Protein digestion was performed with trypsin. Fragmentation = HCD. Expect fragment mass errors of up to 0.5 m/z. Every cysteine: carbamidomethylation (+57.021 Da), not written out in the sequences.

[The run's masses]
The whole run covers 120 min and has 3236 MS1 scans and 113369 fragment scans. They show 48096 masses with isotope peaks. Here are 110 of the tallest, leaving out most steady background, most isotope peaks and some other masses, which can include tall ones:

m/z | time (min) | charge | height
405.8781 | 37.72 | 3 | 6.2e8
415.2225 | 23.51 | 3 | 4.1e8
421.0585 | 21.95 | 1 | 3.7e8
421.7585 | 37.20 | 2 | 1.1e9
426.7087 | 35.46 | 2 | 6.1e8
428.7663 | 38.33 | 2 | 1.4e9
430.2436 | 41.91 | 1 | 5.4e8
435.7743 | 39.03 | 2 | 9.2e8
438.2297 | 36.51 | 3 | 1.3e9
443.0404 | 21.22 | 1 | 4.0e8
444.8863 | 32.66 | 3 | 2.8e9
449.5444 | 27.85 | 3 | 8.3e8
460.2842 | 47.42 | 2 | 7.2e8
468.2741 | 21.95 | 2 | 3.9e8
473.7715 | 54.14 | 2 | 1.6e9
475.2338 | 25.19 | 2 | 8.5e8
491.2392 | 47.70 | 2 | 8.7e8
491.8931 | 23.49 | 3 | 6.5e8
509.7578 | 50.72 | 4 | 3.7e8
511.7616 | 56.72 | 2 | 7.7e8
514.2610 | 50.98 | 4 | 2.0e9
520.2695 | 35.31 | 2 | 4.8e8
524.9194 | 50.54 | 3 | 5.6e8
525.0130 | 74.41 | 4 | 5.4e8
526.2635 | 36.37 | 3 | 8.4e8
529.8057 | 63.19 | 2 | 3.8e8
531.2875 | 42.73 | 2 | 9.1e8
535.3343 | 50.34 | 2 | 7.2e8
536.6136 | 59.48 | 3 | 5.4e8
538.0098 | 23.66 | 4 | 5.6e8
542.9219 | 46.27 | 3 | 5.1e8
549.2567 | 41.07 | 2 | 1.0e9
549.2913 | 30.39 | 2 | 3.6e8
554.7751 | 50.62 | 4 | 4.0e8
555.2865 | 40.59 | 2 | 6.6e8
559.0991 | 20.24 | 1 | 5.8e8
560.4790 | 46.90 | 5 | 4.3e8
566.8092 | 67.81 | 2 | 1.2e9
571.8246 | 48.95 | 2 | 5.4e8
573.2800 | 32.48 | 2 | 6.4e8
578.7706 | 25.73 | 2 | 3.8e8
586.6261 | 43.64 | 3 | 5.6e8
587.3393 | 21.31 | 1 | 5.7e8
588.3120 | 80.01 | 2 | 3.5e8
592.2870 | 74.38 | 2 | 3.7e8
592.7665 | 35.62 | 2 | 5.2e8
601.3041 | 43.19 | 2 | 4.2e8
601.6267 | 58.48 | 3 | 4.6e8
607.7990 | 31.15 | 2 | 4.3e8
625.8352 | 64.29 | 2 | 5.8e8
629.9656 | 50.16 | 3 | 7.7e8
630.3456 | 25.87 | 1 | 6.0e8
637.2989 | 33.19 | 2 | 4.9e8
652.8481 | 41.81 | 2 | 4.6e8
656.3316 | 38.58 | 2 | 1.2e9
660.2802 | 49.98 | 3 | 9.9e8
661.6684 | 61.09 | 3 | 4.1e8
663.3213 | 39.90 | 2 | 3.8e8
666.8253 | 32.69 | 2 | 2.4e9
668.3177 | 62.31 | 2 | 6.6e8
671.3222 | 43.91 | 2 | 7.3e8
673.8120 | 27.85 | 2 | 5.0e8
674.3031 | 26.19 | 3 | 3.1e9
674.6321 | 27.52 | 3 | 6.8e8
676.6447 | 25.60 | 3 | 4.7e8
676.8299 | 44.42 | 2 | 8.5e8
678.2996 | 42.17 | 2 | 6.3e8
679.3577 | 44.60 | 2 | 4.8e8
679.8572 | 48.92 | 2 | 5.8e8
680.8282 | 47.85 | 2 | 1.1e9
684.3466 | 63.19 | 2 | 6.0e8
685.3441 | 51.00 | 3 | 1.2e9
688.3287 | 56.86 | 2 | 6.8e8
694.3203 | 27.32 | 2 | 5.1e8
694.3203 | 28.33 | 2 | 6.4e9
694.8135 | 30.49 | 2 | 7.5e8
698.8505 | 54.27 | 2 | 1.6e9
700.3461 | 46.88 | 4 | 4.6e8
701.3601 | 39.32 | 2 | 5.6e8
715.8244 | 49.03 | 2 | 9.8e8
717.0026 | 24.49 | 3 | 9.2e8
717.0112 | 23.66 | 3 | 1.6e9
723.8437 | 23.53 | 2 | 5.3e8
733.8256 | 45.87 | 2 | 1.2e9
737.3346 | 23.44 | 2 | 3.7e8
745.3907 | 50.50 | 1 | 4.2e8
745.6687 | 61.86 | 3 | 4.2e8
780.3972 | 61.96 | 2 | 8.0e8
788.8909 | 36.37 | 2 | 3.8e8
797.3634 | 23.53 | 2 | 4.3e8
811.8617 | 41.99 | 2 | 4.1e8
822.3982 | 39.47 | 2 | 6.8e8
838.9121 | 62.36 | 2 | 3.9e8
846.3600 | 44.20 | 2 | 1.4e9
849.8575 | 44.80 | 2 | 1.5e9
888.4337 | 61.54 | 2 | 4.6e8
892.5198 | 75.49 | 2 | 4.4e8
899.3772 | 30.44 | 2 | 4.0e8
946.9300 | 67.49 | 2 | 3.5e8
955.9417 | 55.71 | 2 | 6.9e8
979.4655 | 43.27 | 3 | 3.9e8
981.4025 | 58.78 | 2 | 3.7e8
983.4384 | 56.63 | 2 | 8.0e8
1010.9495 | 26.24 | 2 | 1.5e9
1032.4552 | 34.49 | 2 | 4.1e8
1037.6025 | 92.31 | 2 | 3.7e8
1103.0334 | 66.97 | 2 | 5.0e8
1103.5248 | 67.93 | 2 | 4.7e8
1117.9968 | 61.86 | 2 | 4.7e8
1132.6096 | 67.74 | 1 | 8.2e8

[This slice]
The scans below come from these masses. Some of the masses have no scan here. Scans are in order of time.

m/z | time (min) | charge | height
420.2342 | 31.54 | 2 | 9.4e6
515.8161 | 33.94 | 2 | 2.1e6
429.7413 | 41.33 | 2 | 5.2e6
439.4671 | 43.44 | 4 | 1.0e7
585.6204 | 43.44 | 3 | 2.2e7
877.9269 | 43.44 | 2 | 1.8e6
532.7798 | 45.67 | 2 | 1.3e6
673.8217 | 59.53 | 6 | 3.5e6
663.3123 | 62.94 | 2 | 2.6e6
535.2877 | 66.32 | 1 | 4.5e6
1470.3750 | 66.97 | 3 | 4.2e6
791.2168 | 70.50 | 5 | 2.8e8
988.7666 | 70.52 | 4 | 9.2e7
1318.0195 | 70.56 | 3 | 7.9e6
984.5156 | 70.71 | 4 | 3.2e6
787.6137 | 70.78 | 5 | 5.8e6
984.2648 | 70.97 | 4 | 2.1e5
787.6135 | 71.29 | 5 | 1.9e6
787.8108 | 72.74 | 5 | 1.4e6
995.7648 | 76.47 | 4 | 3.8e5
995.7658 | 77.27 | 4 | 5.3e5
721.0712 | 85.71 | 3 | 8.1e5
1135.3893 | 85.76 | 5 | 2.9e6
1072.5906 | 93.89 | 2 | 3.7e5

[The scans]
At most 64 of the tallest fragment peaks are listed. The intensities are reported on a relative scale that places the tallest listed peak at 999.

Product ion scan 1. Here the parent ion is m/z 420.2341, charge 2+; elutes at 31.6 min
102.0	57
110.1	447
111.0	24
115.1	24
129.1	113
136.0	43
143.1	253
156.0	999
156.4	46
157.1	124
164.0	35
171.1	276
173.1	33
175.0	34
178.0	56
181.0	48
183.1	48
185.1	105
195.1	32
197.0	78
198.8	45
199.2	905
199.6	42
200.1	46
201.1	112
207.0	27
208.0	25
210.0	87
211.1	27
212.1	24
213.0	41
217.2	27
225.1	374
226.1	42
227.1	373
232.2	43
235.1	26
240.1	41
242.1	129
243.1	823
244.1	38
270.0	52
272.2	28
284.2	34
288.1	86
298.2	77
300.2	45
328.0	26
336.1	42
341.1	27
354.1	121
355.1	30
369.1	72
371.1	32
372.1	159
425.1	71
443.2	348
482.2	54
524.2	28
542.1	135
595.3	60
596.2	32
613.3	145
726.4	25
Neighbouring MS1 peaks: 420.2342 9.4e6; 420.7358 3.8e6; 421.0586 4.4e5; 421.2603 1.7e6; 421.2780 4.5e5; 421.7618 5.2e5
Peptide call: LLAVAESH
Probability correct: 99%
Close rivals: none close
Identified fragments:
102.0	57	n/a
110.1	447	H immonium
111.0	24	n/a
115.1	24	n/a
129.1	113	n/a
136.0	43	n/a
143.1	253	n/a
156.0	999	y1
156.4	46	n/a
157.1	124	n/a
164.0	35	n/a
171.1	276	n/a
173.1	33	n/a
175.0	34	n/a
178.0	56	n/a
181.0	48	n/a
183.1	48	n/a
185.1	105	n/a
195.1	32	n/a
197.0	78	n/a
198.8	45	n/a
199.2	905	a2
199.6	42	n/a
200.1	46	n/a
201.1	112	n/a
207.0	27	n/a
208.0	25	n/a
210.0	87	n/a
211.1	27	n/a
212.1	24	n/a
213.0	41	n/a
217.2	27	n/a
225.1	374	y2-H2O
226.1	42	n/a
227.1	373	b2
232.2	43	n/a
235.1	26	n/a
240.1	41	n/a
242.1	129	n/a
243.1	823	y2
244.1	38	n/a
270.0	52	n/a
272.2	28	n/a
284.2	34	n/a
288.1	86	n/a
298.2	77	b3
300.2	45	n/a
328.0	26	n/a
336.1	42	n/a
341.1	27	n/a
354.1	121	y3-H2O
355.1	30	n/a
369.1	72	n/a
371.1	32	n/a
372.1	159	y3
425.1	71	y4-H2O
443.2	348	y4
482.2	54	n/a
524.2	28	y5-H2O
542.1	135	y5
595.3	60	y6-H2O
596.2	32	n/a
613.3	145	y6
726.4	25	y7

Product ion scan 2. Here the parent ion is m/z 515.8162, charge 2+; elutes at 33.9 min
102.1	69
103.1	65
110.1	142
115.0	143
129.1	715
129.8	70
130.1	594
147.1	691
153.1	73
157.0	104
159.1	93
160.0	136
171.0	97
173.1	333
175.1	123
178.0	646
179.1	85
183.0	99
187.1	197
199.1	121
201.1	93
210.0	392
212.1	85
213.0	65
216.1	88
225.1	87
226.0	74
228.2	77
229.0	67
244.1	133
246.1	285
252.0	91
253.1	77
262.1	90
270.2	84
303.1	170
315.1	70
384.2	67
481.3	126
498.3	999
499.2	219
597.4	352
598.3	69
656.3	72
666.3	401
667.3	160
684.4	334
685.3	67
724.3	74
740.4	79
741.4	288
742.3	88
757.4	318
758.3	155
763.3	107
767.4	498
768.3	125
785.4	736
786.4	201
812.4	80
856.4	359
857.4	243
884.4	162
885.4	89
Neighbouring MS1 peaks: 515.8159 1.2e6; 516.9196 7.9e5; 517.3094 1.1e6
Peptide call: RIIDVSTVK
Probability correct: 99%
Close rivals: none close
Identified fragments:
102.1	69	n/a
103.1	65	n/a
110.1	142	n/a
115.0	143	n/a
129.1	715	a1
129.8	70	n/a
130.1	594	n/a
147.1	691	y1
153.1	73	n/a
157.0	104	n/a
159.1	93	n/a
160.0	136	n/a
171.0	97	n/a
173.1	333	n/a
175.1	123	n/a
178.0	646	n/a
179.1	85	n/a
183.0	99	n/a
187.1	197	n/a
199.1	121	n/a
201.1	93	n/a
210.0	392	n/a
212.1	85	n/a
213.0	65	n/a
216.1	88	n/a
225.1	87	n/a
226.0	74	n/a
228.2	77	y2-H2O
229.0	67	n/a
244.1	133	n/a
246.1	285	y2
252.0	91	n/a
253.1	77	n/a
262.1	90	n/a
270.2	84	b2
303.1	170	n/a
315.1	70	n/a
384.2	67	n/a
481.3	126	b4-NH3
498.3	999	b4
499.2	219	b4 iso1
597.4	352	b5
598.3	69	b5 iso1
656.3	72	a6
666.3	401	n/a
667.3	160	n/a
684.4	334	b6
685.3	67	b6 iso1
724.3	74	n/a
740.4	79	n/a
741.4	288	n/a
742.3	88	n/a
757.4	318	n/a
758.3	155	n/a
763.3	107	n/a
767.4	498	b7-H2O
768.3	125	b7-H2O iso1
785.4	736	b7
786.4	201	b7 iso1
812.4	80	n/a
856.4	359	n/a
857.4	243	n/a
884.4	162	b8
885.4	89	b8 iso1

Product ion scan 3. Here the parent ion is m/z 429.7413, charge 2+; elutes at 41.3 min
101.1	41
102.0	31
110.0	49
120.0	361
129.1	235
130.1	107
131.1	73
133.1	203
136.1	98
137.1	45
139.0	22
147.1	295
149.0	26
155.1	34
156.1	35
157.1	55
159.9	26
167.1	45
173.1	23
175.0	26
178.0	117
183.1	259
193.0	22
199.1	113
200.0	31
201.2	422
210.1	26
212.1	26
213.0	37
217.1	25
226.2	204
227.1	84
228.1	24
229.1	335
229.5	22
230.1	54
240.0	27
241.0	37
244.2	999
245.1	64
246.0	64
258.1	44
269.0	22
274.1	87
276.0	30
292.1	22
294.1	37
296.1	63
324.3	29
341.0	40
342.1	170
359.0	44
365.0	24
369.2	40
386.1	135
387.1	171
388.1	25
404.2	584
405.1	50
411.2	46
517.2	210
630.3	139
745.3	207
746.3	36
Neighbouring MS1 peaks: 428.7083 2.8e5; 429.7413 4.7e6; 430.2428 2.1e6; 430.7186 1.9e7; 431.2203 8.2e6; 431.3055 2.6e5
Peptide call: LDIICPK
Probability correct: 98%
Close rivals: none close
Identified fragments:
101.1	41	n/a
102.0	31	n/a
110.0	49	n/a
120.0	361	n/a
129.1	235	y1-H2O
130.1	107	n/a
131.1	73	n/a
133.1	203	n/a
136.1	98	n/a
137.1	45	n/a
139.0	22	n/a
147.1	295	y1
149.0	26	n/a
155.1	34	n/a
156.1	35	n/a
157.1	55	n/a
159.9	26	n/a
167.1	45	n/a
173.1	23	n/a
175.0	26	n/a
178.0	117	n/a
183.1	259	n/a
193.0	22	n/a
199.1	113	n/a
200.0	31	n/a
201.2	422	a2
210.1	26	n/a
212.1	26	n/a
213.0	37	n/a
217.1	25	n/a
226.2	204	y2-H2O
227.1	84	n/a
228.1	24	n/a
229.1	335	b2
229.5	22	n/a
230.1	54	n/a
240.0	27	n/a
241.0	37	n/a
244.2	999	y2
245.1	64	n/a
246.0	64	n/a
258.1	44	n/a
269.0	22	n/a
274.1	87	n/a
276.0	30	n/a
292.1	22	n/a
294.1	37	n/a
296.1	63	n/a
324.3	29	n/a
341.0	40	n/a
342.1	170	b3
359.0	44	n/a
365.0	24	n/a
369.2	40	n/a
386.1	135	y3-H2O
387.1	171	y3-NH3
388.1	25	y3-NH3 iso1
404.2	584	y3
405.1	50	y3 iso1
411.2	46	n/a
517.2	210	y4
630.3	139	y5
745.3	207	y6
746.3	36	y6 iso1

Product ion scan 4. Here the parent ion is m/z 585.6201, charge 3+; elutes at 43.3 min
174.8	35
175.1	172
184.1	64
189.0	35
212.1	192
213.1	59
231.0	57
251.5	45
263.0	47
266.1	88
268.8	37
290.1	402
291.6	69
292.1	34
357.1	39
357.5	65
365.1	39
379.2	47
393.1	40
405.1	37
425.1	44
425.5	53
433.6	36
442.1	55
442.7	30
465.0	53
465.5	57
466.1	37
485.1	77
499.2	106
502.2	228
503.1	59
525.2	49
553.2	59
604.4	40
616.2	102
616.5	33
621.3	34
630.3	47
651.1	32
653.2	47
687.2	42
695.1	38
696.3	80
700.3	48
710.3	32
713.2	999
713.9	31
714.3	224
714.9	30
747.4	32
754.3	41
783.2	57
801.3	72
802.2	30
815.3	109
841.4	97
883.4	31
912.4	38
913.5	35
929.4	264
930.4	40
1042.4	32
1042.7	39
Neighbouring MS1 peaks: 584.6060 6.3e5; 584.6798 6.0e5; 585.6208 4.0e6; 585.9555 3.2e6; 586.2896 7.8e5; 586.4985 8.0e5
Peptide call: KHSTVFDNLPNPDDR
Probability correct: 99%
Close rivals: none close
Identified fragments:
174.8	35	n/a
175.1	172	y1
184.1	64	n/a
189.0	35	n/a
212.1	192	n/a
213.1	59	n/a
231.0	57	n/a
251.5	45	n/a
263.0	47	n/a
266.1	88	b2
268.8	37	n/a
290.1	402	y2
291.6	69	n/a
292.1	34	n/a
357.1	39	n/a
357.5	65	n/a
365.1	39	n/a
379.2	47	n/a
393.1	40	n/a
405.1	37	y3
425.1	44	n/a
425.5	53	n/a
433.6	36	n/a
442.1	55	n/a
442.7	30	n/a
465.0	53	n/a
465.5	57	n/a
466.1	37	n/a
485.1	77	y4-NH3
499.2	106	n/a
502.2	228	y4
503.1	59	y4 iso1
525.2	49	n/a
553.2	59	b5
604.4	40	n/a
616.2	102	y5
616.5	33	n/a
621.3	34	n/a
630.3	47	n/a
651.1	32	n/a
653.2	47	n/a
687.2	42	n/a
695.1	38	n/a
696.3	80	y6-NH3
700.3	48	b6
710.3	32	n/a
713.2	999	y6
713.9	31	n/a
714.3	224	n/a
714.9	30	n/a
747.4	32	n/a
754.3	41	n/a
783.2	57	n/a
801.3	72	n/a
802.2	30	n/a
815.3	109	b7
841.4	97	n/a
883.4	31	n/a
912.4	38	n/a
913.5	35	n/a
929.4	264	b8
930.4	40	b8 iso1
1042.4	32	n/a
1042.7	39	n/a

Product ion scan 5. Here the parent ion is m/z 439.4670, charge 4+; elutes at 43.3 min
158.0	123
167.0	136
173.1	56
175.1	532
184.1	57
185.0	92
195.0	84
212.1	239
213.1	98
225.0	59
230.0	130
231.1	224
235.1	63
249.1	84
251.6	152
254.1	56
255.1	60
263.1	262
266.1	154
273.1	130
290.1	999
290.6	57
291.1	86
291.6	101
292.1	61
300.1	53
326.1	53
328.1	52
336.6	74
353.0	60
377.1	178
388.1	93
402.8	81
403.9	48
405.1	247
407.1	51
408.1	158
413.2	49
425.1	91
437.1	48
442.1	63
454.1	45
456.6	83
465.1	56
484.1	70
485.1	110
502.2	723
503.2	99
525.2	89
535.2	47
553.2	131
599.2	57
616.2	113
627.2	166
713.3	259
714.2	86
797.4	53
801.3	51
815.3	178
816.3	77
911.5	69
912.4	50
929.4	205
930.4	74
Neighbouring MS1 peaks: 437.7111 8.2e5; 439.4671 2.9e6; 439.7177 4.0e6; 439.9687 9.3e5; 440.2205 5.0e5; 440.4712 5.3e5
Same neutral mass as scan 4, in a different charge state and at about the same time. Recurring here: that scan's b7, b8, y1, y2, y3, y4, y5 and y6.
Peptide call: KHSTVFDNLPNPDDR
Probability correct: 99%
Close rivals: none close
Identified fragments:
158.0	123	y1-NH3
167.0	136	n/a
173.1	56	n/a
175.1	532	y1
184.1	57	n/a
185.0	92	n/a
195.0	84	n/a
212.1	239	n/a
213.1	98	n/a
225.0	59	n/a
230.0	130	n/a
231.1	224	n/a
235.1	63	n/a
249.1	84	b2-NH3
251.6	152	y4^2+
254.1	56	n/a
255.1	60	n/a
263.1	262	n/a
266.1	154	b2
273.1	130	y2-NH3
290.1	999	y2
290.6	57	n/a
291.1	86	n/a
291.6	101	n/a
292.1	61	n/a
300.1	53	n/a
326.1	53	n/a
328.1	52	n/a
336.6	74	n/a
353.0	60	b3
377.1	178	n/a
388.1	93	y3-NH3
402.8	81	n/a
403.9	48	n/a
405.1	247	y3
407.1	51	n/a
408.1	158	b7^2+
413.2	49	n/a
425.1	91	n/a
437.1	48	b4-NH3
442.1	63	n/a
454.1	45	b4
456.6	83	n/a
465.1	56	b8^2+
484.1	70	y4-H2O
485.1	110	n/a
502.2	723	y4
503.2	99	y4 iso1
525.2	89	n/a
535.2	47	b5-H2O
553.2	131	b5
599.2	57	y5-NH3
616.2	113	y5
627.2	166	b11^2+
713.3	259	y6
714.2	86	y6 iso1
797.4	53	b7-H2O
801.3	51	n/a
815.3	178	b7
816.3	77	b7 iso1
911.5	69	n/a
912.4	50	n/a
929.4	205	b8
930.4	74	b8 iso1

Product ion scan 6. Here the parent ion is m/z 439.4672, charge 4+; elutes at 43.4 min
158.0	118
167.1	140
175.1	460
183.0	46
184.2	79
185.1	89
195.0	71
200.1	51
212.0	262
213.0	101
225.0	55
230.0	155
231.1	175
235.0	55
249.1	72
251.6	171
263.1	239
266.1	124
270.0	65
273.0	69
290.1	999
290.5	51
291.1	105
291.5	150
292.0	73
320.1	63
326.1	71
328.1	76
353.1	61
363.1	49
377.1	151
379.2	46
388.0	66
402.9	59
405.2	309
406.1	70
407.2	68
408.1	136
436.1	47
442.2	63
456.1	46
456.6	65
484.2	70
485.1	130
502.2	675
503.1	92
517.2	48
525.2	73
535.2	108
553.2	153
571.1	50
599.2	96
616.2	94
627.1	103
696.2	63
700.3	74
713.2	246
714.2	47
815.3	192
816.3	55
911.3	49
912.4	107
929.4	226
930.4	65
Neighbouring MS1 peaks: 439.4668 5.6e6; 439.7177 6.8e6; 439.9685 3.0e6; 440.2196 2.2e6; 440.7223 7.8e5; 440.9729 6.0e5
Same precursor as scan 5 and at about the same time. Shared peaks include that scan's b11^2+, y1, y2, y3, y4, y4^2+, y5 and y6.
Peptide call: KHSTVFDNLPNPDDR
Probability correct: 99%
Close rivals: none close
Identified fragments:
158.0	118	y1-NH3
167.1	140	n/a
175.1	460	y1
183.0	46	n/a
184.2	79	n/a
185.1	89	n/a
195.0	71	n/a
200.1	51	n/a
212.0	262	n/a
213.0	101	n/a
225.0	55	n/a
230.0	155	n/a
231.1	175	n/a
235.0	55	n/a
249.1	72	b2-NH3
251.6	171	y4^2+
263.1	239	n/a
266.1	124	b2
270.0	65	n/a
273.0	69	n/a
290.1	999	y2
290.5	51	n/a
291.1	105	n/a
291.5	150	n/a
292.0	73	n/a
320.1	63	n/a
326.1	71	n/a
328.1	76	n/a
353.1	61	b3
363.1	49	n/a
377.1	151	n/a
379.2	46	n/a
388.0	66	y3-NH3
402.9	59	n/a
405.2	309	y3
406.1	70	y3 iso1
407.2	68	n/a
408.1	136	b7^2+
436.1	47	n/a
442.2	63	n/a
456.1	46	n/a
456.6	65	n/a
484.2	70	y4-H2O
485.1	130	y4-NH3
502.2	675	y4
503.1	92	y4 iso1
517.2	48	n/a
525.2	73	a5
535.2	108	b5-H2O
553.2	153	b5
571.1	50	n/a
599.2	96	y5-NH3
616.2	94	y5
627.1	103	b11^2+
696.2	63	n/a
700.3	74	b6
713.2	246	y6
714.2	47	y6 iso1
815.3	192	b7
816.3	55	b7 iso1
911.3	49	n/a
912.4	107	b8-NH3
929.4	226	b8
930.4	65	b8 iso1

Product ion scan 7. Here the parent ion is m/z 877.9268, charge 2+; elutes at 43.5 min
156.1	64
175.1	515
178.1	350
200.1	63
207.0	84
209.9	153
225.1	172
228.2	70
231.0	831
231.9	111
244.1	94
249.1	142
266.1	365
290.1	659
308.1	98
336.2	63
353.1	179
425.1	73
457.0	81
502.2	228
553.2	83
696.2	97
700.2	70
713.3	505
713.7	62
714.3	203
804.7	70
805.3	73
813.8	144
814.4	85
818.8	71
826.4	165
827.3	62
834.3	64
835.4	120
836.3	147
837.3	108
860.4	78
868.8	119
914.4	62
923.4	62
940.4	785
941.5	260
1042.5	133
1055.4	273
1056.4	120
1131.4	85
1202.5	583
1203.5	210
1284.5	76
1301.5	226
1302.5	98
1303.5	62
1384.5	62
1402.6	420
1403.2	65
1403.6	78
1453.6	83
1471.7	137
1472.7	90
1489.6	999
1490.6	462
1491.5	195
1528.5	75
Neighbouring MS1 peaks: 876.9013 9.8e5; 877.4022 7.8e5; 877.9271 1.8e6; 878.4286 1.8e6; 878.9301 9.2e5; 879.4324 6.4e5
The same neutral mass as scan 5, in a different charge state and at about the same time. The peaks in common include that scan's b2, b3, b5, y1, y2, y4 and y6.
Peptide call: KHSTVFDNLPNPDDR
Probability correct: 99%
Close rivals: none close
Identified fragments:
156.1	64	n/a
175.1	515	y1
178.1	350	n/a
200.1	63	n/a
207.0	84	n/a
209.9	153	n/a
225.1	172	n/a
228.2	70	n/a
231.0	831	n/a
231.9	111	n/a
244.1	94	n/a
249.1	142	b2-NH3
266.1	365	b2
290.1	659	y2
308.1	98	n/a
336.2	63	b3-NH3
353.1	179	b3
425.1	73	n/a
457.0	81	n/a
502.2	228	y4
553.2	83	b5
696.2	97	y6-NH3
700.2	70	b6
713.3	505	y6
713.7	62	n/a
714.3	203	n/a
804.7	70	y14-H2O^2+
805.3	73	n/a
813.8	144	y14^2+
814.4	85	n/a
818.8	71	n/a
826.4	165	y7
827.3	62	y7 iso1
834.3	64	n/a
835.4	120	n/a
836.3	147	n/a
837.3	108	n/a
860.4	78	n/a
868.8	119	precursor-H2O^2+
914.4	62	n/a
923.4	62	y8-NH3
940.4	785	y8
941.5	260	y8 iso1
1042.5	133	b9
1055.4	273	y9
1056.4	120	y9 iso1
1131.4	85	n/a
1202.5	583	y10
1203.5	210	y10 iso1
1284.5	76	y11-NH3
1301.5	226	y11
1302.5	98	y11 iso1
1303.5	62	n/a
1384.5	62	y12-H2O
1402.6	420	y12
1403.2	65	n/a
1403.6	78	n/a
1453.6	83	n/a
1471.7	137	y13-H2O
1472.7	90	y13-H2O iso1
1489.6	999	y13
1490.6	462	y13 iso1
1491.5	195	n/a
1528.5	75	n/a

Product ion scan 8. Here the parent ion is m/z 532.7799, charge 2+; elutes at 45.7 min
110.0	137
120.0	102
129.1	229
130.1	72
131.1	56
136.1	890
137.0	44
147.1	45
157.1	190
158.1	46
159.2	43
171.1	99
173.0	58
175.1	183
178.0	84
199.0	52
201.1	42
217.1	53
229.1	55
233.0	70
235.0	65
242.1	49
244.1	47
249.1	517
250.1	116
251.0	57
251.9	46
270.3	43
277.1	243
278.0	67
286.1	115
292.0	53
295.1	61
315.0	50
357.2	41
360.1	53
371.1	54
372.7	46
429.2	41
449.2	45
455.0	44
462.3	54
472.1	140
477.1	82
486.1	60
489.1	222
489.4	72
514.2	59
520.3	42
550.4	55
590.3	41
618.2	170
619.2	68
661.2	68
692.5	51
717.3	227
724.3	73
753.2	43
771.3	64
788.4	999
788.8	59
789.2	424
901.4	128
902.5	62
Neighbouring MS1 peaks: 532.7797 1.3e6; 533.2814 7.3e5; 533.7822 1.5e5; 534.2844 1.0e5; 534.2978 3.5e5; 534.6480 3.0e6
Peptide call: YIAVEWQR
Probability correct: 99%
Close rivals: none close
Identified fragments:
110.0	137	n/a
120.0	102	n/a
129.1	229	n/a
130.1	72	n/a
131.1	56	n/a
136.1	890	n/a
137.0	44	n/a
147.1	45	n/a
157.1	190	y1-H2O
158.1	46	n/a
159.2	43	n/a
171.1	99	n/a
173.0	58	n/a
175.1	183	y1
178.0	84	n/a
199.0	52	n/a
201.1	42	n/a
217.1	53	n/a
229.1	55	n/a
233.0	70	n/a
235.0	65	n/a
242.1	49	n/a
244.1	47	n/a
249.1	517	a2
250.1	116	n/a
251.0	57	n/a
251.9	46	n/a
270.3	43	n/a
277.1	243	b2
278.0	67	n/a
286.1	115	y2-NH3
292.0	53	n/a
295.1	61	n/a
315.0	50	n/a
357.2	41	n/a
360.1	53	n/a
371.1	54	n/a
372.7	46	n/a
429.2	41	b4-H2O
449.2	45	n/a
455.0	44	n/a
462.3	54	n/a
472.1	140	y3-NH3
477.1	82	n/a
486.1	60	n/a
489.1	222	y3
489.4	72	n/a
514.2	59	n/a
520.3	42	n/a
550.4	55	n/a
590.3	41	n/a
618.2	170	y4
619.2	68	y4 iso1
661.2	68	n/a
692.5	51	n/a
717.3	227	y5
724.3	73	n/a
753.2	43	n/a
771.3	64	y6-NH3
788.4	999	y6
788.8	59	n/a
789.2	424	n/a
901.4	128	y7
902.5	62	y7 iso1

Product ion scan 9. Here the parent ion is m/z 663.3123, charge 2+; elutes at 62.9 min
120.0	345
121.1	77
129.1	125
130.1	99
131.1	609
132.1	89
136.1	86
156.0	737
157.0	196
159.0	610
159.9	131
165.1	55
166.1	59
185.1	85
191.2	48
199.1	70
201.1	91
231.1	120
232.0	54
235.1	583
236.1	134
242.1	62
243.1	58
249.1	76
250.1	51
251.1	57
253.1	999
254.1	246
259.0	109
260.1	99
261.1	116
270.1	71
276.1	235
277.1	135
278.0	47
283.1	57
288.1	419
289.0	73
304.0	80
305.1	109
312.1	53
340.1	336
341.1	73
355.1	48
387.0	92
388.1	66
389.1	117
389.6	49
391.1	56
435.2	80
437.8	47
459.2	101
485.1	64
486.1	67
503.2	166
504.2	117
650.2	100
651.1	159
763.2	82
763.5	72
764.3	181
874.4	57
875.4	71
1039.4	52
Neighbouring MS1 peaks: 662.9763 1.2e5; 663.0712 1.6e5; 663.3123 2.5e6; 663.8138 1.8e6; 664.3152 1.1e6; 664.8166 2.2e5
Peptide call: SAEFQLFYSPH
Probability correct: 99%
Close rivals: none close
Identified fragments:
120.0	345	F immonium
121.1	77	n/a
129.1	125	n/a
130.1	99	n/a
131.1	609	a2
132.1	89	n/a
136.1	86	Y immonium
156.0	737	y1
157.0	196	n/a
159.0	610	b2
159.9	131	n/a
165.1	55	n/a
166.1	59	n/a
185.1	85	n/a
191.2	48	n/a
199.1	70	n/a
201.1	91	n/a
231.1	120	n/a
232.0	54	n/a
235.1	583	y2-H2O
236.1	134	n/a
242.1	62	n/a
243.1	58	n/a
249.1	76	n/a
250.1	51	n/a
251.1	57	n/a
253.1	999	y2
254.1	246	n/a
259.0	109	n/a
260.1	99	n/a
261.1	116	n/a
270.1	71	b3-H2O
276.1	235	n/a
277.1	135	n/a
278.0	47	n/a
283.1	57	n/a
288.1	419	b3
289.0	73	n/a
304.0	80	n/a
305.1	109	n/a
312.1	53	n/a
340.1	336	y3
341.1	73	n/a
355.1	48	n/a
387.0	92	n/a
388.1	66	n/a
389.1	117	n/a
389.6	49	n/a
391.1	56	n/a
435.2	80	b4
437.8	47	n/a
459.2	101	n/a
485.1	64	y4-H2O
486.1	67	n/a
503.2	166	y4
504.2	117	n/a
650.2	100	y5
651.1	159	n/a
763.2	82	y6
763.5	72	n/a
764.3	181	n/a
874.4	57	y7-NH3
875.4	71	n/a
1039.4	52	n/a

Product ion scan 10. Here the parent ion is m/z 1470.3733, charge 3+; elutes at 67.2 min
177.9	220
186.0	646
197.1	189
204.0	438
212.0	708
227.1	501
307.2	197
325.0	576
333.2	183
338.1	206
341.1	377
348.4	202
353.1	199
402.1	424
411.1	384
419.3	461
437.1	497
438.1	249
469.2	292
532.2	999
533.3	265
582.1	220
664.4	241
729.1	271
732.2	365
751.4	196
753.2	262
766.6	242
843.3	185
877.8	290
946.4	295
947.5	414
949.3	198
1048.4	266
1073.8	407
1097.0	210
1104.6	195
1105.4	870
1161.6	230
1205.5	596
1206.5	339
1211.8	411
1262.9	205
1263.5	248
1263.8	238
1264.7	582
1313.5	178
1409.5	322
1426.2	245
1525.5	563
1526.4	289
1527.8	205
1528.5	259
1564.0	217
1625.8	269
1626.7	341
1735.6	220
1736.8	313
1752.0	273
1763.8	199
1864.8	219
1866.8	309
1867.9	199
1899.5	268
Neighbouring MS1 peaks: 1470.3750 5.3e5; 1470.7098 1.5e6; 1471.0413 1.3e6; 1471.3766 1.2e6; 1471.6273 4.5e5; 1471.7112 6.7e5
Peptide call: unassigned

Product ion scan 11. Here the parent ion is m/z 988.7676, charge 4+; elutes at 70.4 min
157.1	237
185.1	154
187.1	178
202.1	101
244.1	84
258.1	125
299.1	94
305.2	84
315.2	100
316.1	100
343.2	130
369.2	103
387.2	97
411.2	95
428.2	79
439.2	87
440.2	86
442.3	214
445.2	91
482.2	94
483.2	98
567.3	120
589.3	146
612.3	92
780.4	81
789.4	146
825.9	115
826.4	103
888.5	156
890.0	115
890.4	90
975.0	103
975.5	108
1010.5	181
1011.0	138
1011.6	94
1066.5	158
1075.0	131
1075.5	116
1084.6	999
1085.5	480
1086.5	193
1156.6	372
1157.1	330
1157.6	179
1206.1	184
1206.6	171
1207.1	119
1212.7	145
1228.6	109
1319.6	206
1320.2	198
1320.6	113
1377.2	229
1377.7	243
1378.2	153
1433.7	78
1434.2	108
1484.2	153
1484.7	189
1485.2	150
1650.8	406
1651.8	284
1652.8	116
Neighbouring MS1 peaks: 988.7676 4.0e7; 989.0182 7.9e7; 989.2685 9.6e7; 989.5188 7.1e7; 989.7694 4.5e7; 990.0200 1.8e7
Peptide call: AISNNEADAVTLDGGLVYEAGLKPNNLKPVVAEFHGTK
Probability correct: 99%
Close rivals: none close
Identified fragments:
157.1	237	a2
185.1	154	b2
187.1	178	n/a
202.1	101	n/a
244.1	84	a3
258.1	125	n/a
299.1	94	n/a
305.2	84	y3
315.2	100	b6^2+
316.1	100	n/a
343.2	130	n/a
369.2	103	b4-NH3
387.2	97	n/a
411.2	95	n/a
428.2	79	n/a
439.2	87	n/a
440.2	86	n/a
442.3	214	y4
445.2	91	n/a
482.2	94	b5-H2O
483.2	98	b5-NH3
567.3	120	n/a
589.3	146	y5
612.3	92	b6-NH3
780.4	81	n/a
789.4	146	y7
825.9	115	y15^2+
826.4	103	n/a
888.5	156	y8
890.0	115	y16^2+
890.4	90	n/a
975.0	103	y18^2+
975.5	108	n/a
1010.5	181	y19^2+
1011.0	138	n/a
1011.6	94	n/a
1066.5	158	n/a
1075.0	131	y20^2+
1075.5	116	n/a
1084.6	999	y10
1085.5	480	y10 iso1
1086.5	193	n/a
1156.6	372	y21^2+
1157.1	330	n/a
1157.6	179	n/a
1206.1	184	y22^2+
1206.6	171	n/a
1207.1	119	n/a
1212.7	145	y11
1228.6	109	n/a
1319.6	206	y25^2+
1320.2	198	n/a
1320.6	113	n/a
1377.2	229	n/a
1377.7	243	y26^2+
1378.2	153	n/a
1433.7	78	y27^2+
1434.2	108	n/a
1484.2	153	n/a
1484.7	189	y28^2+
1485.2	150	n/a
1650.8	406	y15
1651.8	284	y15 iso1
1652.8	116	n/a

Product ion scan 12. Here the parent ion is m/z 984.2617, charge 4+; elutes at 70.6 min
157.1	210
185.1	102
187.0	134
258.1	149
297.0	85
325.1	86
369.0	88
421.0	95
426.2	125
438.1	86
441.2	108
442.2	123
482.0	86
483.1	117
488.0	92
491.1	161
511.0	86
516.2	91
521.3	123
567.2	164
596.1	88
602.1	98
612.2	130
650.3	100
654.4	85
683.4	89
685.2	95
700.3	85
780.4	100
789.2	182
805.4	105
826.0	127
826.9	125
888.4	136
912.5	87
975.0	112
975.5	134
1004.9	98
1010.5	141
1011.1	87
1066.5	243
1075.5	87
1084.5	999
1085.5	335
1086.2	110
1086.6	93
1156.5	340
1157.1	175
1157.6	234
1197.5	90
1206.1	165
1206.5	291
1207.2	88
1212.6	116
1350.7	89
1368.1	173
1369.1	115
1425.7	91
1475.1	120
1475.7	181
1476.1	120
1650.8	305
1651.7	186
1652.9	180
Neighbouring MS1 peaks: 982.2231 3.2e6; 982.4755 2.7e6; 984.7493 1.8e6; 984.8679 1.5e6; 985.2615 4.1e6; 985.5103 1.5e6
Peptide call: no peptide assigned

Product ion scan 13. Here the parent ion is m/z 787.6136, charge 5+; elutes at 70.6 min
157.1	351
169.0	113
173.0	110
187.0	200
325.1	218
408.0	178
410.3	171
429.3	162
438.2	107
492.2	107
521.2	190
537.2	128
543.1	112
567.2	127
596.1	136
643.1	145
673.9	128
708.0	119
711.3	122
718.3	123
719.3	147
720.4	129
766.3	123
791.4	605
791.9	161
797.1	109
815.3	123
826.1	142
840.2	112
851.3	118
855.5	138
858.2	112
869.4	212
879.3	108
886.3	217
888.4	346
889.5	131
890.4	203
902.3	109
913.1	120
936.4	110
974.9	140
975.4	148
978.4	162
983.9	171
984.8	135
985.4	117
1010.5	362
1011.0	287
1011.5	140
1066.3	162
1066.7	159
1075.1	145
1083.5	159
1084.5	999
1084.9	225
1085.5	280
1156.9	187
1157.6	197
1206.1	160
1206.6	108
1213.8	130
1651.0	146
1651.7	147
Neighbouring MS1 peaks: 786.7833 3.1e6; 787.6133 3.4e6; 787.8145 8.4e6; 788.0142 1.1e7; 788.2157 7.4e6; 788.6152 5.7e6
Peptide call: none found

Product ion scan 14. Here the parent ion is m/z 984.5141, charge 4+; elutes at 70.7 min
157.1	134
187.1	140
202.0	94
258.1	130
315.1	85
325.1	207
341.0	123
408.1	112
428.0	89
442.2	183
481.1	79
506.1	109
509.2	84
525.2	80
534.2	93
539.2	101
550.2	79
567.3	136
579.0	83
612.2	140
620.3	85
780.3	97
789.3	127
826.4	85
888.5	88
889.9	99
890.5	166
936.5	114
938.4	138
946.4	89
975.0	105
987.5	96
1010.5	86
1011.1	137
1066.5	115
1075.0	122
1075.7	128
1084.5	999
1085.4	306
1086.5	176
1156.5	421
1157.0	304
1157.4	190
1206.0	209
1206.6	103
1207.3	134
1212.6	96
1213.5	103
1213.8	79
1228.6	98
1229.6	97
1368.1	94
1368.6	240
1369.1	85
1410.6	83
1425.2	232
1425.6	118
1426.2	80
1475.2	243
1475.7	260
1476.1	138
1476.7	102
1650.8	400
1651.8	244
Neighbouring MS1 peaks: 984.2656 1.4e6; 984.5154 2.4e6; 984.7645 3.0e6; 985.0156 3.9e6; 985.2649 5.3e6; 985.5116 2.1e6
Peptide call: unassigned

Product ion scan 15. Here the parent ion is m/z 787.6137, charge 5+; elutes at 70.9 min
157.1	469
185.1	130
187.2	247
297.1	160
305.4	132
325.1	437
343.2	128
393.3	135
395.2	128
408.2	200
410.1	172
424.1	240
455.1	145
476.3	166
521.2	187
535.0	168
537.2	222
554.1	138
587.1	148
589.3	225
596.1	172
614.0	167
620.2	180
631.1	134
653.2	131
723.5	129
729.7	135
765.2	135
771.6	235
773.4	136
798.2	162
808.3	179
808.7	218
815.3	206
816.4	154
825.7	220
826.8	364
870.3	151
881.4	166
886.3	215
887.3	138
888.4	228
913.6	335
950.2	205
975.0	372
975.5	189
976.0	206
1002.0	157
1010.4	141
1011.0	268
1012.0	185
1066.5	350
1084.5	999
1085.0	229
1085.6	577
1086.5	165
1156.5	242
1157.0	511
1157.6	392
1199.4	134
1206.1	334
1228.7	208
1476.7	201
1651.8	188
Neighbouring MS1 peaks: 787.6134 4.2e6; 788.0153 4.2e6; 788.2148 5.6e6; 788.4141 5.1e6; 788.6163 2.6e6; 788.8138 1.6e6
Peptide call: AISNNEADAVTLD[-18.0106]GGLVYEAGLKPNNLKPVVAEFHGTK
Probability correct: 35%
Close rivals: none close
Identified fragments:
157.1	469	a2
185.1	130	b2
187.2	247	n/a
297.1	160	n/a
305.4	132	n/a
325.1	437	n/a
343.2	128	n/a
393.3	135	n/a
395.2	128	y7^2+
408.2	200	b8^2+
410.1	172	n/a
424.1	240	y4-H2O
455.1	145	n/a
476.3	166	n/a
521.2	187	n/a
535.0	168	n/a
537.2	222	n/a
554.1	138	n/a
587.1	148	n/a
589.3	225	y5
596.1	172	n/a
614.0	167	n/a
620.2	180	n/a
631.1	134	n/a
653.2	131	n/a
723.5	129	n/a
729.7	135	n/a
765.2	135	n/a
771.6	235	y21^3+
773.4	136	n/a
798.2	162	b8-NH3
808.3	179	n/a
808.7	218	n/a
815.3	206	b8
816.4	154	n/a
825.7	220	n/a
826.8	364	n/a
870.3	151	n/a
881.4	166	n/a
886.3	215	b9
887.3	138	b9 iso1
888.4	228	y8
913.6	335	n/a
950.2	205	y27^3+
975.0	372	y18^2+
975.5	189	n/a
976.0	206	n/a
1002.0	157	n/a
1010.4	141	n/a
1011.0	268	y19^2+ or y29-H2O^3+
1012.0	185	n/a
1066.5	350	n/a
1084.5	999	y10
1085.0	229	n/a
1085.6	577	n/a
1086.5	165	n/a
1156.5	242	n/a
1157.0	511	y21^2+
1157.6	392	n/a
1199.4	134	b12
1206.1	334	y22^2+
1228.7	208	n/a
1476.7	201	n/a
1651.8	188	n/a

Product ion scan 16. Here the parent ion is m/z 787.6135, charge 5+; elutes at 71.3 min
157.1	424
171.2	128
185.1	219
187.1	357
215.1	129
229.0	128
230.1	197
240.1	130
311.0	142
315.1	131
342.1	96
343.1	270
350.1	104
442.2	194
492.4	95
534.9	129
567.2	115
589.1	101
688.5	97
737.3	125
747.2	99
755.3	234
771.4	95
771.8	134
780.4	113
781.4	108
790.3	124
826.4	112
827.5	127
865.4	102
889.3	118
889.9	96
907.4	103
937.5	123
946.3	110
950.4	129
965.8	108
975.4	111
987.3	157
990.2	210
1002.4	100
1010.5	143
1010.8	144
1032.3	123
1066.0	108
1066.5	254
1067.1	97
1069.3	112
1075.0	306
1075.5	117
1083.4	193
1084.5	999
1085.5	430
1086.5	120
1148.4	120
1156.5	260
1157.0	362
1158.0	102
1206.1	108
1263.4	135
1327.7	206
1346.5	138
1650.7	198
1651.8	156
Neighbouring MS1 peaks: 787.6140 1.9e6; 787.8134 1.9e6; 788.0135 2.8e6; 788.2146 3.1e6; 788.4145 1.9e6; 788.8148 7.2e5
Peptide call: not identified

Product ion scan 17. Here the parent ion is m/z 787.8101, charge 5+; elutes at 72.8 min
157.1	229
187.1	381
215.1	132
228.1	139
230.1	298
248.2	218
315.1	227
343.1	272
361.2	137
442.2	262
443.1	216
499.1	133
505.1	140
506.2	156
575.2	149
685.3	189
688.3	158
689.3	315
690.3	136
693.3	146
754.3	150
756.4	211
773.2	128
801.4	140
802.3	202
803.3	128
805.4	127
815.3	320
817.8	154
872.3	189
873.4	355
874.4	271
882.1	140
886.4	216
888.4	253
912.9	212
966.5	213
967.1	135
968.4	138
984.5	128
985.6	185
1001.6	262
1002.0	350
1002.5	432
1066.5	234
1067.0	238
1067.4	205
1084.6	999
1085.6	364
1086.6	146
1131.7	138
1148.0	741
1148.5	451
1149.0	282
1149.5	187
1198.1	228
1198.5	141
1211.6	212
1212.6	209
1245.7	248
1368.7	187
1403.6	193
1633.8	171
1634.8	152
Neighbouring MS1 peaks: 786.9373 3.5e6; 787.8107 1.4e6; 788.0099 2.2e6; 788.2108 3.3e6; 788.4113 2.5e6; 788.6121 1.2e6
Peptide call: AISNNEADAVTLDGGLVYEAGLKPNN[-17.0265]LKPVVAEFHGTK
Probability correct: 20%
Close rivals: AISNNEADAVTLDGGLVYEAGLKPN[-17.0265]NLKPVVAEFHGTK, 20%
Identified fragments for the leading candidate:
157.1	229	a2
187.1	381	n/a
215.1	132	n/a
228.1	139	n/a
230.1	298	y2-H2O
248.2	218	y2
315.1	227	n/a
343.1	272	n/a
361.2	137	n/a
442.2	262	y4
443.1	216	n/a
499.1	133	n/a
505.1	140	n/a
506.2	156	n/a
575.2	149	n/a
685.3	189	n/a
688.3	158	n/a
689.3	315	n/a
690.3	136	n/a
693.3	146	n/a
754.3	150	n/a
756.4	211	n/a
773.2	128	n/a
801.4	140	n/a
802.3	202	n/a
803.3	128	n/a
805.4	127	n/a
815.3	320	b8
817.8	154	n/a
872.3	189	n/a
873.4	355	n/a
874.4	271	n/a
882.1	140	n/a
886.4	216	b9
888.4	253	y8
912.9	212	y26^3+
966.5	213	n/a
967.1	135	b19^2+
968.4	138	b10-NH3
984.5	128	y28^3+
985.6	185	b10
1001.6	262	n/a
1002.0	350	y19^2+
1002.5	432	n/a
1066.5	234	n/a
1067.0	238	y20^2+
1067.4	205	n/a
1084.6	999	y10
1085.6	364	y10 iso1
1086.6	146	n/a
1131.7	138	n/a
1148.0	741	y21^2+
1148.5	451	n/a
1149.0	282	n/a
1149.5	187	n/a
1198.1	228	y22^2+
1198.5	141	n/a
1211.6	212	n/a
1212.6	209	n/a
1245.7	248	n/a
1368.7	187	y26^2+
1403.6	193	n/a
1633.8	171	y15
1634.8	152	y15 iso1

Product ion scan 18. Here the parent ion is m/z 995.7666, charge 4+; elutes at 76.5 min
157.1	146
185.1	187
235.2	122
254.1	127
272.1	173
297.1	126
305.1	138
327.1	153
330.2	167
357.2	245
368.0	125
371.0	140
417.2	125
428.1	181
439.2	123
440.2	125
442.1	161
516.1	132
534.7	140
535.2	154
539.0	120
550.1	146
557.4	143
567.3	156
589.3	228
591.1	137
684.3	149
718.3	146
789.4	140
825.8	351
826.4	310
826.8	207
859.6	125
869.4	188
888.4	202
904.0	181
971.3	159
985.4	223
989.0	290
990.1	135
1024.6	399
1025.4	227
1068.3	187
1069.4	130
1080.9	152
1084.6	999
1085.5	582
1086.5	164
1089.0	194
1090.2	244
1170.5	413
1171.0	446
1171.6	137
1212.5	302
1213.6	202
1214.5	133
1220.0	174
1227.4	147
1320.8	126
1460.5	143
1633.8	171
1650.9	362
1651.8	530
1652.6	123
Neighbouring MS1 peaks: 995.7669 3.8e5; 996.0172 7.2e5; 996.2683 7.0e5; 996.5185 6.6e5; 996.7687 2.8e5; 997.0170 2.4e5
Against scan 11, the neutral mass is about 28.00 Da heavier. The peaks in common include that scan's y4, y5, y7, y8, y10, y11, y15 and y15^2+. Shifted by that mass, divided by the ion's charge: that scan's y16^2+ to 904.0, y18^2+ to 989.0, y19^2+ to 1024.6, y20^2+ to 1089.0, y21^2+ to 1171.0.
Peptide call: AISNNEADAVTLDGGLVYEAGLK[+27.9949]PNNLKPVVAEFHGTK
Probability correct: 90%
Close rivals: none close
Identified fragments:
157.1	146	a2
185.1	187	b2
235.2	122	n/a
254.1	127	b3-H2O
272.1	173	b3
297.1	126	n/a
305.1	138	y3
327.1	153	n/a
330.2	167	n/a
357.2	245	n/a
368.0	125	n/a
371.0	140	n/a
417.2	125	n/a
428.1	181	n/a
439.2	123	n/a
440.2	125	n/a
442.1	161	y4
516.1	132	n/a
534.7	140	n/a
535.2	154	n/a
539.0	120	n/a
550.1	146	n/a
557.4	143	n/a
567.3	156	n/a
589.3	228	y5
591.1	137	n/a
684.3	149	n/a
718.3	146	y6
789.4	140	y7
825.8	351	y15^2+
826.4	310	n/a
826.8	207	n/a
859.6	125	n/a
869.4	188	b9-NH3
888.4	202	y8
904.0	181	y16^2+
971.3	159	n/a
985.4	223	b10
989.0	290	y18^2+
990.1	135	n/a
1024.6	399	y19^2+
1025.4	227	n/a
1068.3	187	n/a
1069.4	130	n/a
1080.9	152	n/a
1084.6	999	y10
1085.5	582	y10 iso1
1086.5	164	n/a
1089.0	194	y20^2+
1090.2	244	n/a
1170.5	413	n/a
1171.0	446	y21^2+
1171.6	137	n/a
1212.5	302	y11
1213.6	202	y11 iso1
1214.5	133	n/a
1220.0	174	y22^2+
1227.4	147	n/a
1320.8	126	n/a
1460.5	143	n/a
1633.8	171	y15-NH3
1650.9	362	y15
1651.8	530	n/a
1652.6	123	n/a

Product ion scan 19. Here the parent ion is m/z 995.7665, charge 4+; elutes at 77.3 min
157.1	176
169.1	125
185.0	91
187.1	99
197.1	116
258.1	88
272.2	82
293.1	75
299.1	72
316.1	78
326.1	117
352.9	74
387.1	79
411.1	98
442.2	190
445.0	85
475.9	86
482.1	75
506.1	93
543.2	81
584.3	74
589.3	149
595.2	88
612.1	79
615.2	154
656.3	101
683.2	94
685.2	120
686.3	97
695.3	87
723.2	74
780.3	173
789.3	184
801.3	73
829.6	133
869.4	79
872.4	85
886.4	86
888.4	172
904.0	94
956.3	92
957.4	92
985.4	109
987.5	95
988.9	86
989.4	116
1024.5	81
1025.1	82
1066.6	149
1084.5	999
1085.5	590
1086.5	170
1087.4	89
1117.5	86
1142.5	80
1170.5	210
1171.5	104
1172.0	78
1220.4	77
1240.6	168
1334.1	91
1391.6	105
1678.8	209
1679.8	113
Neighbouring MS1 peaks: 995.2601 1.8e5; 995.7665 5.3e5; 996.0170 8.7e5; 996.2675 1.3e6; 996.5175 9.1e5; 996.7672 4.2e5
The same precursor as scan 18. A modification may sit on another residue here, which would move the fragments between the two sites. Shared peaks include scan 18's b10, y4, y5, y7, y8, y10, y16^2+ and y19^2+.
Peptide call: AISNNEADAVTLDGGLVYEAGLKPNNLK[+27.9949]PVVAEFHGTK
Probability correct: 90%
Close rivals: none close
Identified fragments:
157.1	176	a2
169.1	125	n/a
185.0	91	b2
187.1	99	n/a
197.1	116	n/a
258.1	88	n/a
272.2	82	b3
293.1	75	n/a
299.1	72	n/a
316.1	78	n/a
326.1	117	n/a
352.9	74	n/a
387.1	79	n/a
411.1	98	n/a
442.2	190	y4
445.0	85	n/a
475.9	86	n/a
482.1	75	b5-H2O
506.1	93	n/a
543.2	81	n/a
584.3	74	n/a
589.3	149	y5
595.2	88	n/a
612.1	79	b6-NH3
615.2	154	n/a
656.3	101	n/a
683.2	94	b7-NH3
685.2	120	n/a
686.3	97	n/a
695.3	87	n/a
723.2	74	n/a
780.3	173	n/a
789.3	184	y7
801.3	73	n/a
829.6	133	n/a
869.4	79	b9-NH3
872.4	85	n/a
886.4	86	b9
888.4	172	y8
904.0	94	y16^2+
956.3	92	n/a
957.4	92	n/a
985.4	109	b10
987.5	95	y9
988.9	86	n/a
989.4	116	n/a
1024.5	81	y19^2+
1025.1	82	n/a
1066.6	149	y10-H2O
1084.5	999	y10
1085.5	590	y10 iso1
1086.5	170	n/a
1087.4	89	n/a
1117.5	86	n/a
1142.5	80	n/a
1170.5	210	y21^2+
1171.5	104	n/a
1172.0	78	n/a
1220.4	77	n/a
1240.6	168	y11
1334.1	91	y25^2+
1391.6	105	y26^2+
1678.8	209	y15
1679.8	113	y15 iso1

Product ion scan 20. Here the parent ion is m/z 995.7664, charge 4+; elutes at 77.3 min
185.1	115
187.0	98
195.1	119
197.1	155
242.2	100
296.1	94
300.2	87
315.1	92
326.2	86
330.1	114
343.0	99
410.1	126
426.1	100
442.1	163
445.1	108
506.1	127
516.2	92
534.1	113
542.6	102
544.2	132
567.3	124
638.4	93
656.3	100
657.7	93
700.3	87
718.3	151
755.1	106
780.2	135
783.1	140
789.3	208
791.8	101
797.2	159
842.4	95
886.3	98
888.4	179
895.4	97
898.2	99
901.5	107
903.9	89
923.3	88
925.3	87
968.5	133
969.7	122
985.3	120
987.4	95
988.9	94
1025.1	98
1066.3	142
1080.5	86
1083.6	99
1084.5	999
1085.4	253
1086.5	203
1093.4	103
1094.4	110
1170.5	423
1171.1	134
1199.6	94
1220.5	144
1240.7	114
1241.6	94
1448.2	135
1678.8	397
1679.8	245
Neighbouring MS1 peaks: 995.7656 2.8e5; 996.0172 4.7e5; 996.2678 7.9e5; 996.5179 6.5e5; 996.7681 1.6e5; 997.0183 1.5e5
The same precursor as scan 19 and at about the same time. Shared peaks include scan 19's y7, y8, y9, y10, y11, y15, y16^2+ and y21^2+.
Peptide call: AISNNEADAVTLDGGLVYEAGLKPNNLK[+27.9949]PVVAEFHGTK
Probability correct: 90%
Close rivals: none close
Identified fragments:
185.1	115	b2
187.0	98	n/a
195.1	119	n/a
197.1	155	n/a
242.2	100	n/a
296.1	94	n/a
300.2	87	n/a
315.1	92	n/a
326.2	86	n/a
330.1	114	n/a
343.0	99	n/a
410.1	126	n/a
426.1	100	n/a
442.1	163	y4
445.1	108	n/a
506.1	127	n/a
516.2	92	n/a
534.1	113	n/a
542.6	102	n/a
544.2	132	n/a
567.3	124	n/a
638.4	93	n/a
656.3	100	n/a
657.7	93	n/a
700.3	87	b7
718.3	151	y6
755.1	106	n/a
780.2	135	n/a
783.1	140	n/a
789.3	208	y7
791.8	101	n/a
797.2	159	n/a
842.4	95	n/a
886.3	98	b9
888.4	179	y8
895.4	97	n/a
898.2	99	n/a
901.5	107	n/a
903.9	89	y16^2+
923.3	88	n/a
925.3	87	n/a
968.5	133	n/a
969.7	122	n/a
985.3	120	b10
987.4	95	y9
988.9	94	n/a
1025.1	98	y19^2+
1066.3	142	n/a
1080.5	86	n/a
1083.6	99	n/a
1084.5	999	y10
1085.4	253	y10 iso1
1086.5	203	n/a
1093.4	103	n/a
1094.4	110	y31^3+
1170.5	423	y21^2+
1171.1	134	n/a
1199.6	94	n/a
1220.5	144	n/a
1240.7	114	y11
1241.6	94	y11 iso1
1448.2	135	n/a
1678.8	397	y15
1679.8	245	y15 iso1

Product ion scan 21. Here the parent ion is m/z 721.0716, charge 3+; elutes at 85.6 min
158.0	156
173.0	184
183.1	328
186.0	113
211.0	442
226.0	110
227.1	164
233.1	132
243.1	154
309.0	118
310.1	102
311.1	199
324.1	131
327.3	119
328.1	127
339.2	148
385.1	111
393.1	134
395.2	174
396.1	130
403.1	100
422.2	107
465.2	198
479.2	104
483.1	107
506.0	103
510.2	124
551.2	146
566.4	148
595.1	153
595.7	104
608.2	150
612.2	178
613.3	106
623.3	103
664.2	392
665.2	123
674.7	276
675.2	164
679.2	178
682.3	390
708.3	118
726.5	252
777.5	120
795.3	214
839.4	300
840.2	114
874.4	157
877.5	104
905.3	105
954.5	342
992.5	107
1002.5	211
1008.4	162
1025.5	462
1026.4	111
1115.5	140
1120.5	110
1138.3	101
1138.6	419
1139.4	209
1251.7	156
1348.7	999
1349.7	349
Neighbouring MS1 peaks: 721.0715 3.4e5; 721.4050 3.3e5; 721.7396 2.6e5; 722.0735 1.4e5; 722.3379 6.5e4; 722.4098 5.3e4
Peptide call: QGGLGSISIPLLADLNHQISK
Probability correct: 99%
Close rivals: none close
Identified fragments:
158.0	156	a2
173.0	184	n/a
183.1	328	n/a
186.0	113	b2
211.0	442	n/a
226.0	110	b3-NH3
227.1	164	n/a
233.1	132	n/a
243.1	154	b3
309.0	118	n/a
310.1	102	n/a
311.1	199	n/a
324.1	131	n/a
327.3	119	n/a
328.1	127	a4
339.2	148	b4-NH3
385.1	111	n/a
393.1	134	n/a
395.2	174	b5-H2O
396.1	130	n/a
403.1	100	n/a
422.2	107	n/a
465.2	198	n/a
479.2	104	n/a
483.1	107	n/a
506.0	103	n/a
510.2	124	n/a
551.2	146	n/a
566.4	148	n/a
595.1	153	n/a
595.7	104	n/a
608.2	150	n/a
612.2	178	y5
613.3	106	n/a
623.3	103	n/a
664.2	392	n/a
665.2	123	n/a
674.7	276	y12^2+
675.2	164	n/a
679.2	178	n/a
682.3	390	b8-H2O
708.3	118	n/a
726.5	252	y6
777.5	120	n/a
795.3	214	b9-H2O
839.4	300	y7
840.2	114	y7 iso1
874.4	157	n/a
877.5	104	n/a
905.3	105	n/a
954.5	342	y8
992.5	107	n/a
1002.5	211	n/a
1008.4	162	n/a
1025.5	462	y9
1026.4	111	y9 iso1
1115.5	140	n/a
1120.5	110	n/a
1138.3	101	n/a
1138.6	419	y10
1139.4	209	n/a
1251.7	156	y11
1348.7	999	y12
1349.7	349	y12 iso1

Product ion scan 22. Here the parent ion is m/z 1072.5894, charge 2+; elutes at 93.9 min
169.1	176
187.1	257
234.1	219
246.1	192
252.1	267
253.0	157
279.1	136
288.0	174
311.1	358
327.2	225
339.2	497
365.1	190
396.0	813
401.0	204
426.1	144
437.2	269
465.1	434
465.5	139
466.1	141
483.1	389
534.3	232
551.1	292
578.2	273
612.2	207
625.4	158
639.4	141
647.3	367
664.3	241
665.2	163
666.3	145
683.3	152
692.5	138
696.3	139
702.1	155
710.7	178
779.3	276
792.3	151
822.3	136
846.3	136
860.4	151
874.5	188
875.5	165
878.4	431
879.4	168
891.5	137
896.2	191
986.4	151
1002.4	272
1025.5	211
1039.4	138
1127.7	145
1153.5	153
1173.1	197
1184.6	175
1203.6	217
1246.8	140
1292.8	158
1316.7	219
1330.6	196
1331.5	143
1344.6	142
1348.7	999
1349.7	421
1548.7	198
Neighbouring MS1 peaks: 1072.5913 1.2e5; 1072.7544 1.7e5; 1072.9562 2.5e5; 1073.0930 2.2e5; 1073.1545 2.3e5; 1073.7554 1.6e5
Relative to scan 21, this peptide measures about 17.03 Da lighter. The peaks in common include that scan's y5, y9 and y12. Moved by the same mass: that scan's b2 to 169.1.
Peptide call: [-17.0265]-QGGLGSISIPLLADLNHQISK
Probability correct: 99%
Close rivals: none close
Identified fragments:
169.1	176	b2
187.1	257	n/a
234.1	219	y2
246.1	192	n/a
252.1	267	n/a
253.0	157	n/a
279.1	136	n/a
288.0	174	n/a
311.1	358	a4
327.2	225	n/a
339.2	497	b4
365.1	190	n/a
396.0	813	b5
401.0	204	n/a
426.1	144	n/a
437.2	269	n/a
465.1	434	b6-H2O
465.5	139	n/a
466.1	141	n/a
483.1	389	b6
534.3	232	n/a
551.1	292	n/a
578.2	273	b7-H2O
612.2	207	y5
625.4	158	n/a
639.4	141	n/a
647.3	367	n/a
664.3	241	n/a
665.2	163	n/a
666.3	145	n/a
683.3	152	b8
692.5	138	n/a
696.3	139	n/a
702.1	155	n/a
710.7	178	n/a
779.3	276	b9-NH3
792.3	151	n/a
822.3	136	y7-NH3 or y15-H2O^2+
846.3	136	n/a
860.4	151	n/a
874.5	188	n/a
875.5	165	n/a
878.4	431	n/a
879.4	168	n/a
891.5	137	n/a
896.2	191	n/a
986.4	151	n/a
1002.4	272	n/a
1025.5	211	y9
1039.4	138	n/a
1127.7	145	n/a
1153.5	153	n/a
1173.1	197	n/a
1184.6	175	n/a
1203.6	217	n/a
1246.8	140	n/a
1292.8	158	n/a
1316.7	219	n/a
1330.6	196	y12-H2O
1331.5	143	y12-H2O iso1
1344.6	142	n/a
1348.7	999	y12
1349.7	421	y12 iso1
1548.7	198	y14

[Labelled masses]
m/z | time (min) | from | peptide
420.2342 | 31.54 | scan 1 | LLAVAESH
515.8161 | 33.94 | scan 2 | RIIDVSTVK
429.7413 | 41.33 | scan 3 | LDIICPK
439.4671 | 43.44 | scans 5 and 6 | KHSTVFDNLPNPDDR
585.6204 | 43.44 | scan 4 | KHSTVFDNLPNPDDR
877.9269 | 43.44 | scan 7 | KHSTVFDNLPNPDDR
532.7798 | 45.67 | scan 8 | YIAVEWQR
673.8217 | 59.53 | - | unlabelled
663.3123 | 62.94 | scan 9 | SAEFQLFYSPH
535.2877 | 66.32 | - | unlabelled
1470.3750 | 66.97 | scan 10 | unlabelled
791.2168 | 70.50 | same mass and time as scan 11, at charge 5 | AISNNEADAVTLDGGLVYEAGLKPNNLKPVVAEFHGTK
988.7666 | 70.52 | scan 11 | AISNNEADAVTLDGGLVYEAGLKPNNLKPVVAEFHGTK
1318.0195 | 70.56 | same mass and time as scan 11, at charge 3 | AISNNEADAVTLDGGLVYEAGLKPNNLKPVVAEFHGTK
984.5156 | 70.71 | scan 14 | unlabelled
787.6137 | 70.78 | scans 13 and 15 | AISNNEADAVTLD[-18.0106]GGLVYEAGLKPNNLKPVVAEFHGTK (only a guess)
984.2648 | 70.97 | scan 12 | unlabelled
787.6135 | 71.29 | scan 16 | unlabelled
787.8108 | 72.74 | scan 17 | AISNNEADAVTLDGGLVYEAGLKPNN[-17.0265]LKPVVAEFHGTK (only a guess)
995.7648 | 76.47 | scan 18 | AISNNEADAVTLDGGLVYEAGLK[+27.9949]PNNLKPVVAEFHGTK
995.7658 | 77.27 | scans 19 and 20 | AISNNEADAVTLDGGLVYEAGLKPNNLK[+27.9949]PVVAEFHGTK
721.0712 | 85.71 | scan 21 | QGGLGSISIPLLADLNHQISK
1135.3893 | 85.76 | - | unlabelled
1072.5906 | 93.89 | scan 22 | [-17.0265]-QGGLGSISIPLLADLNHQISK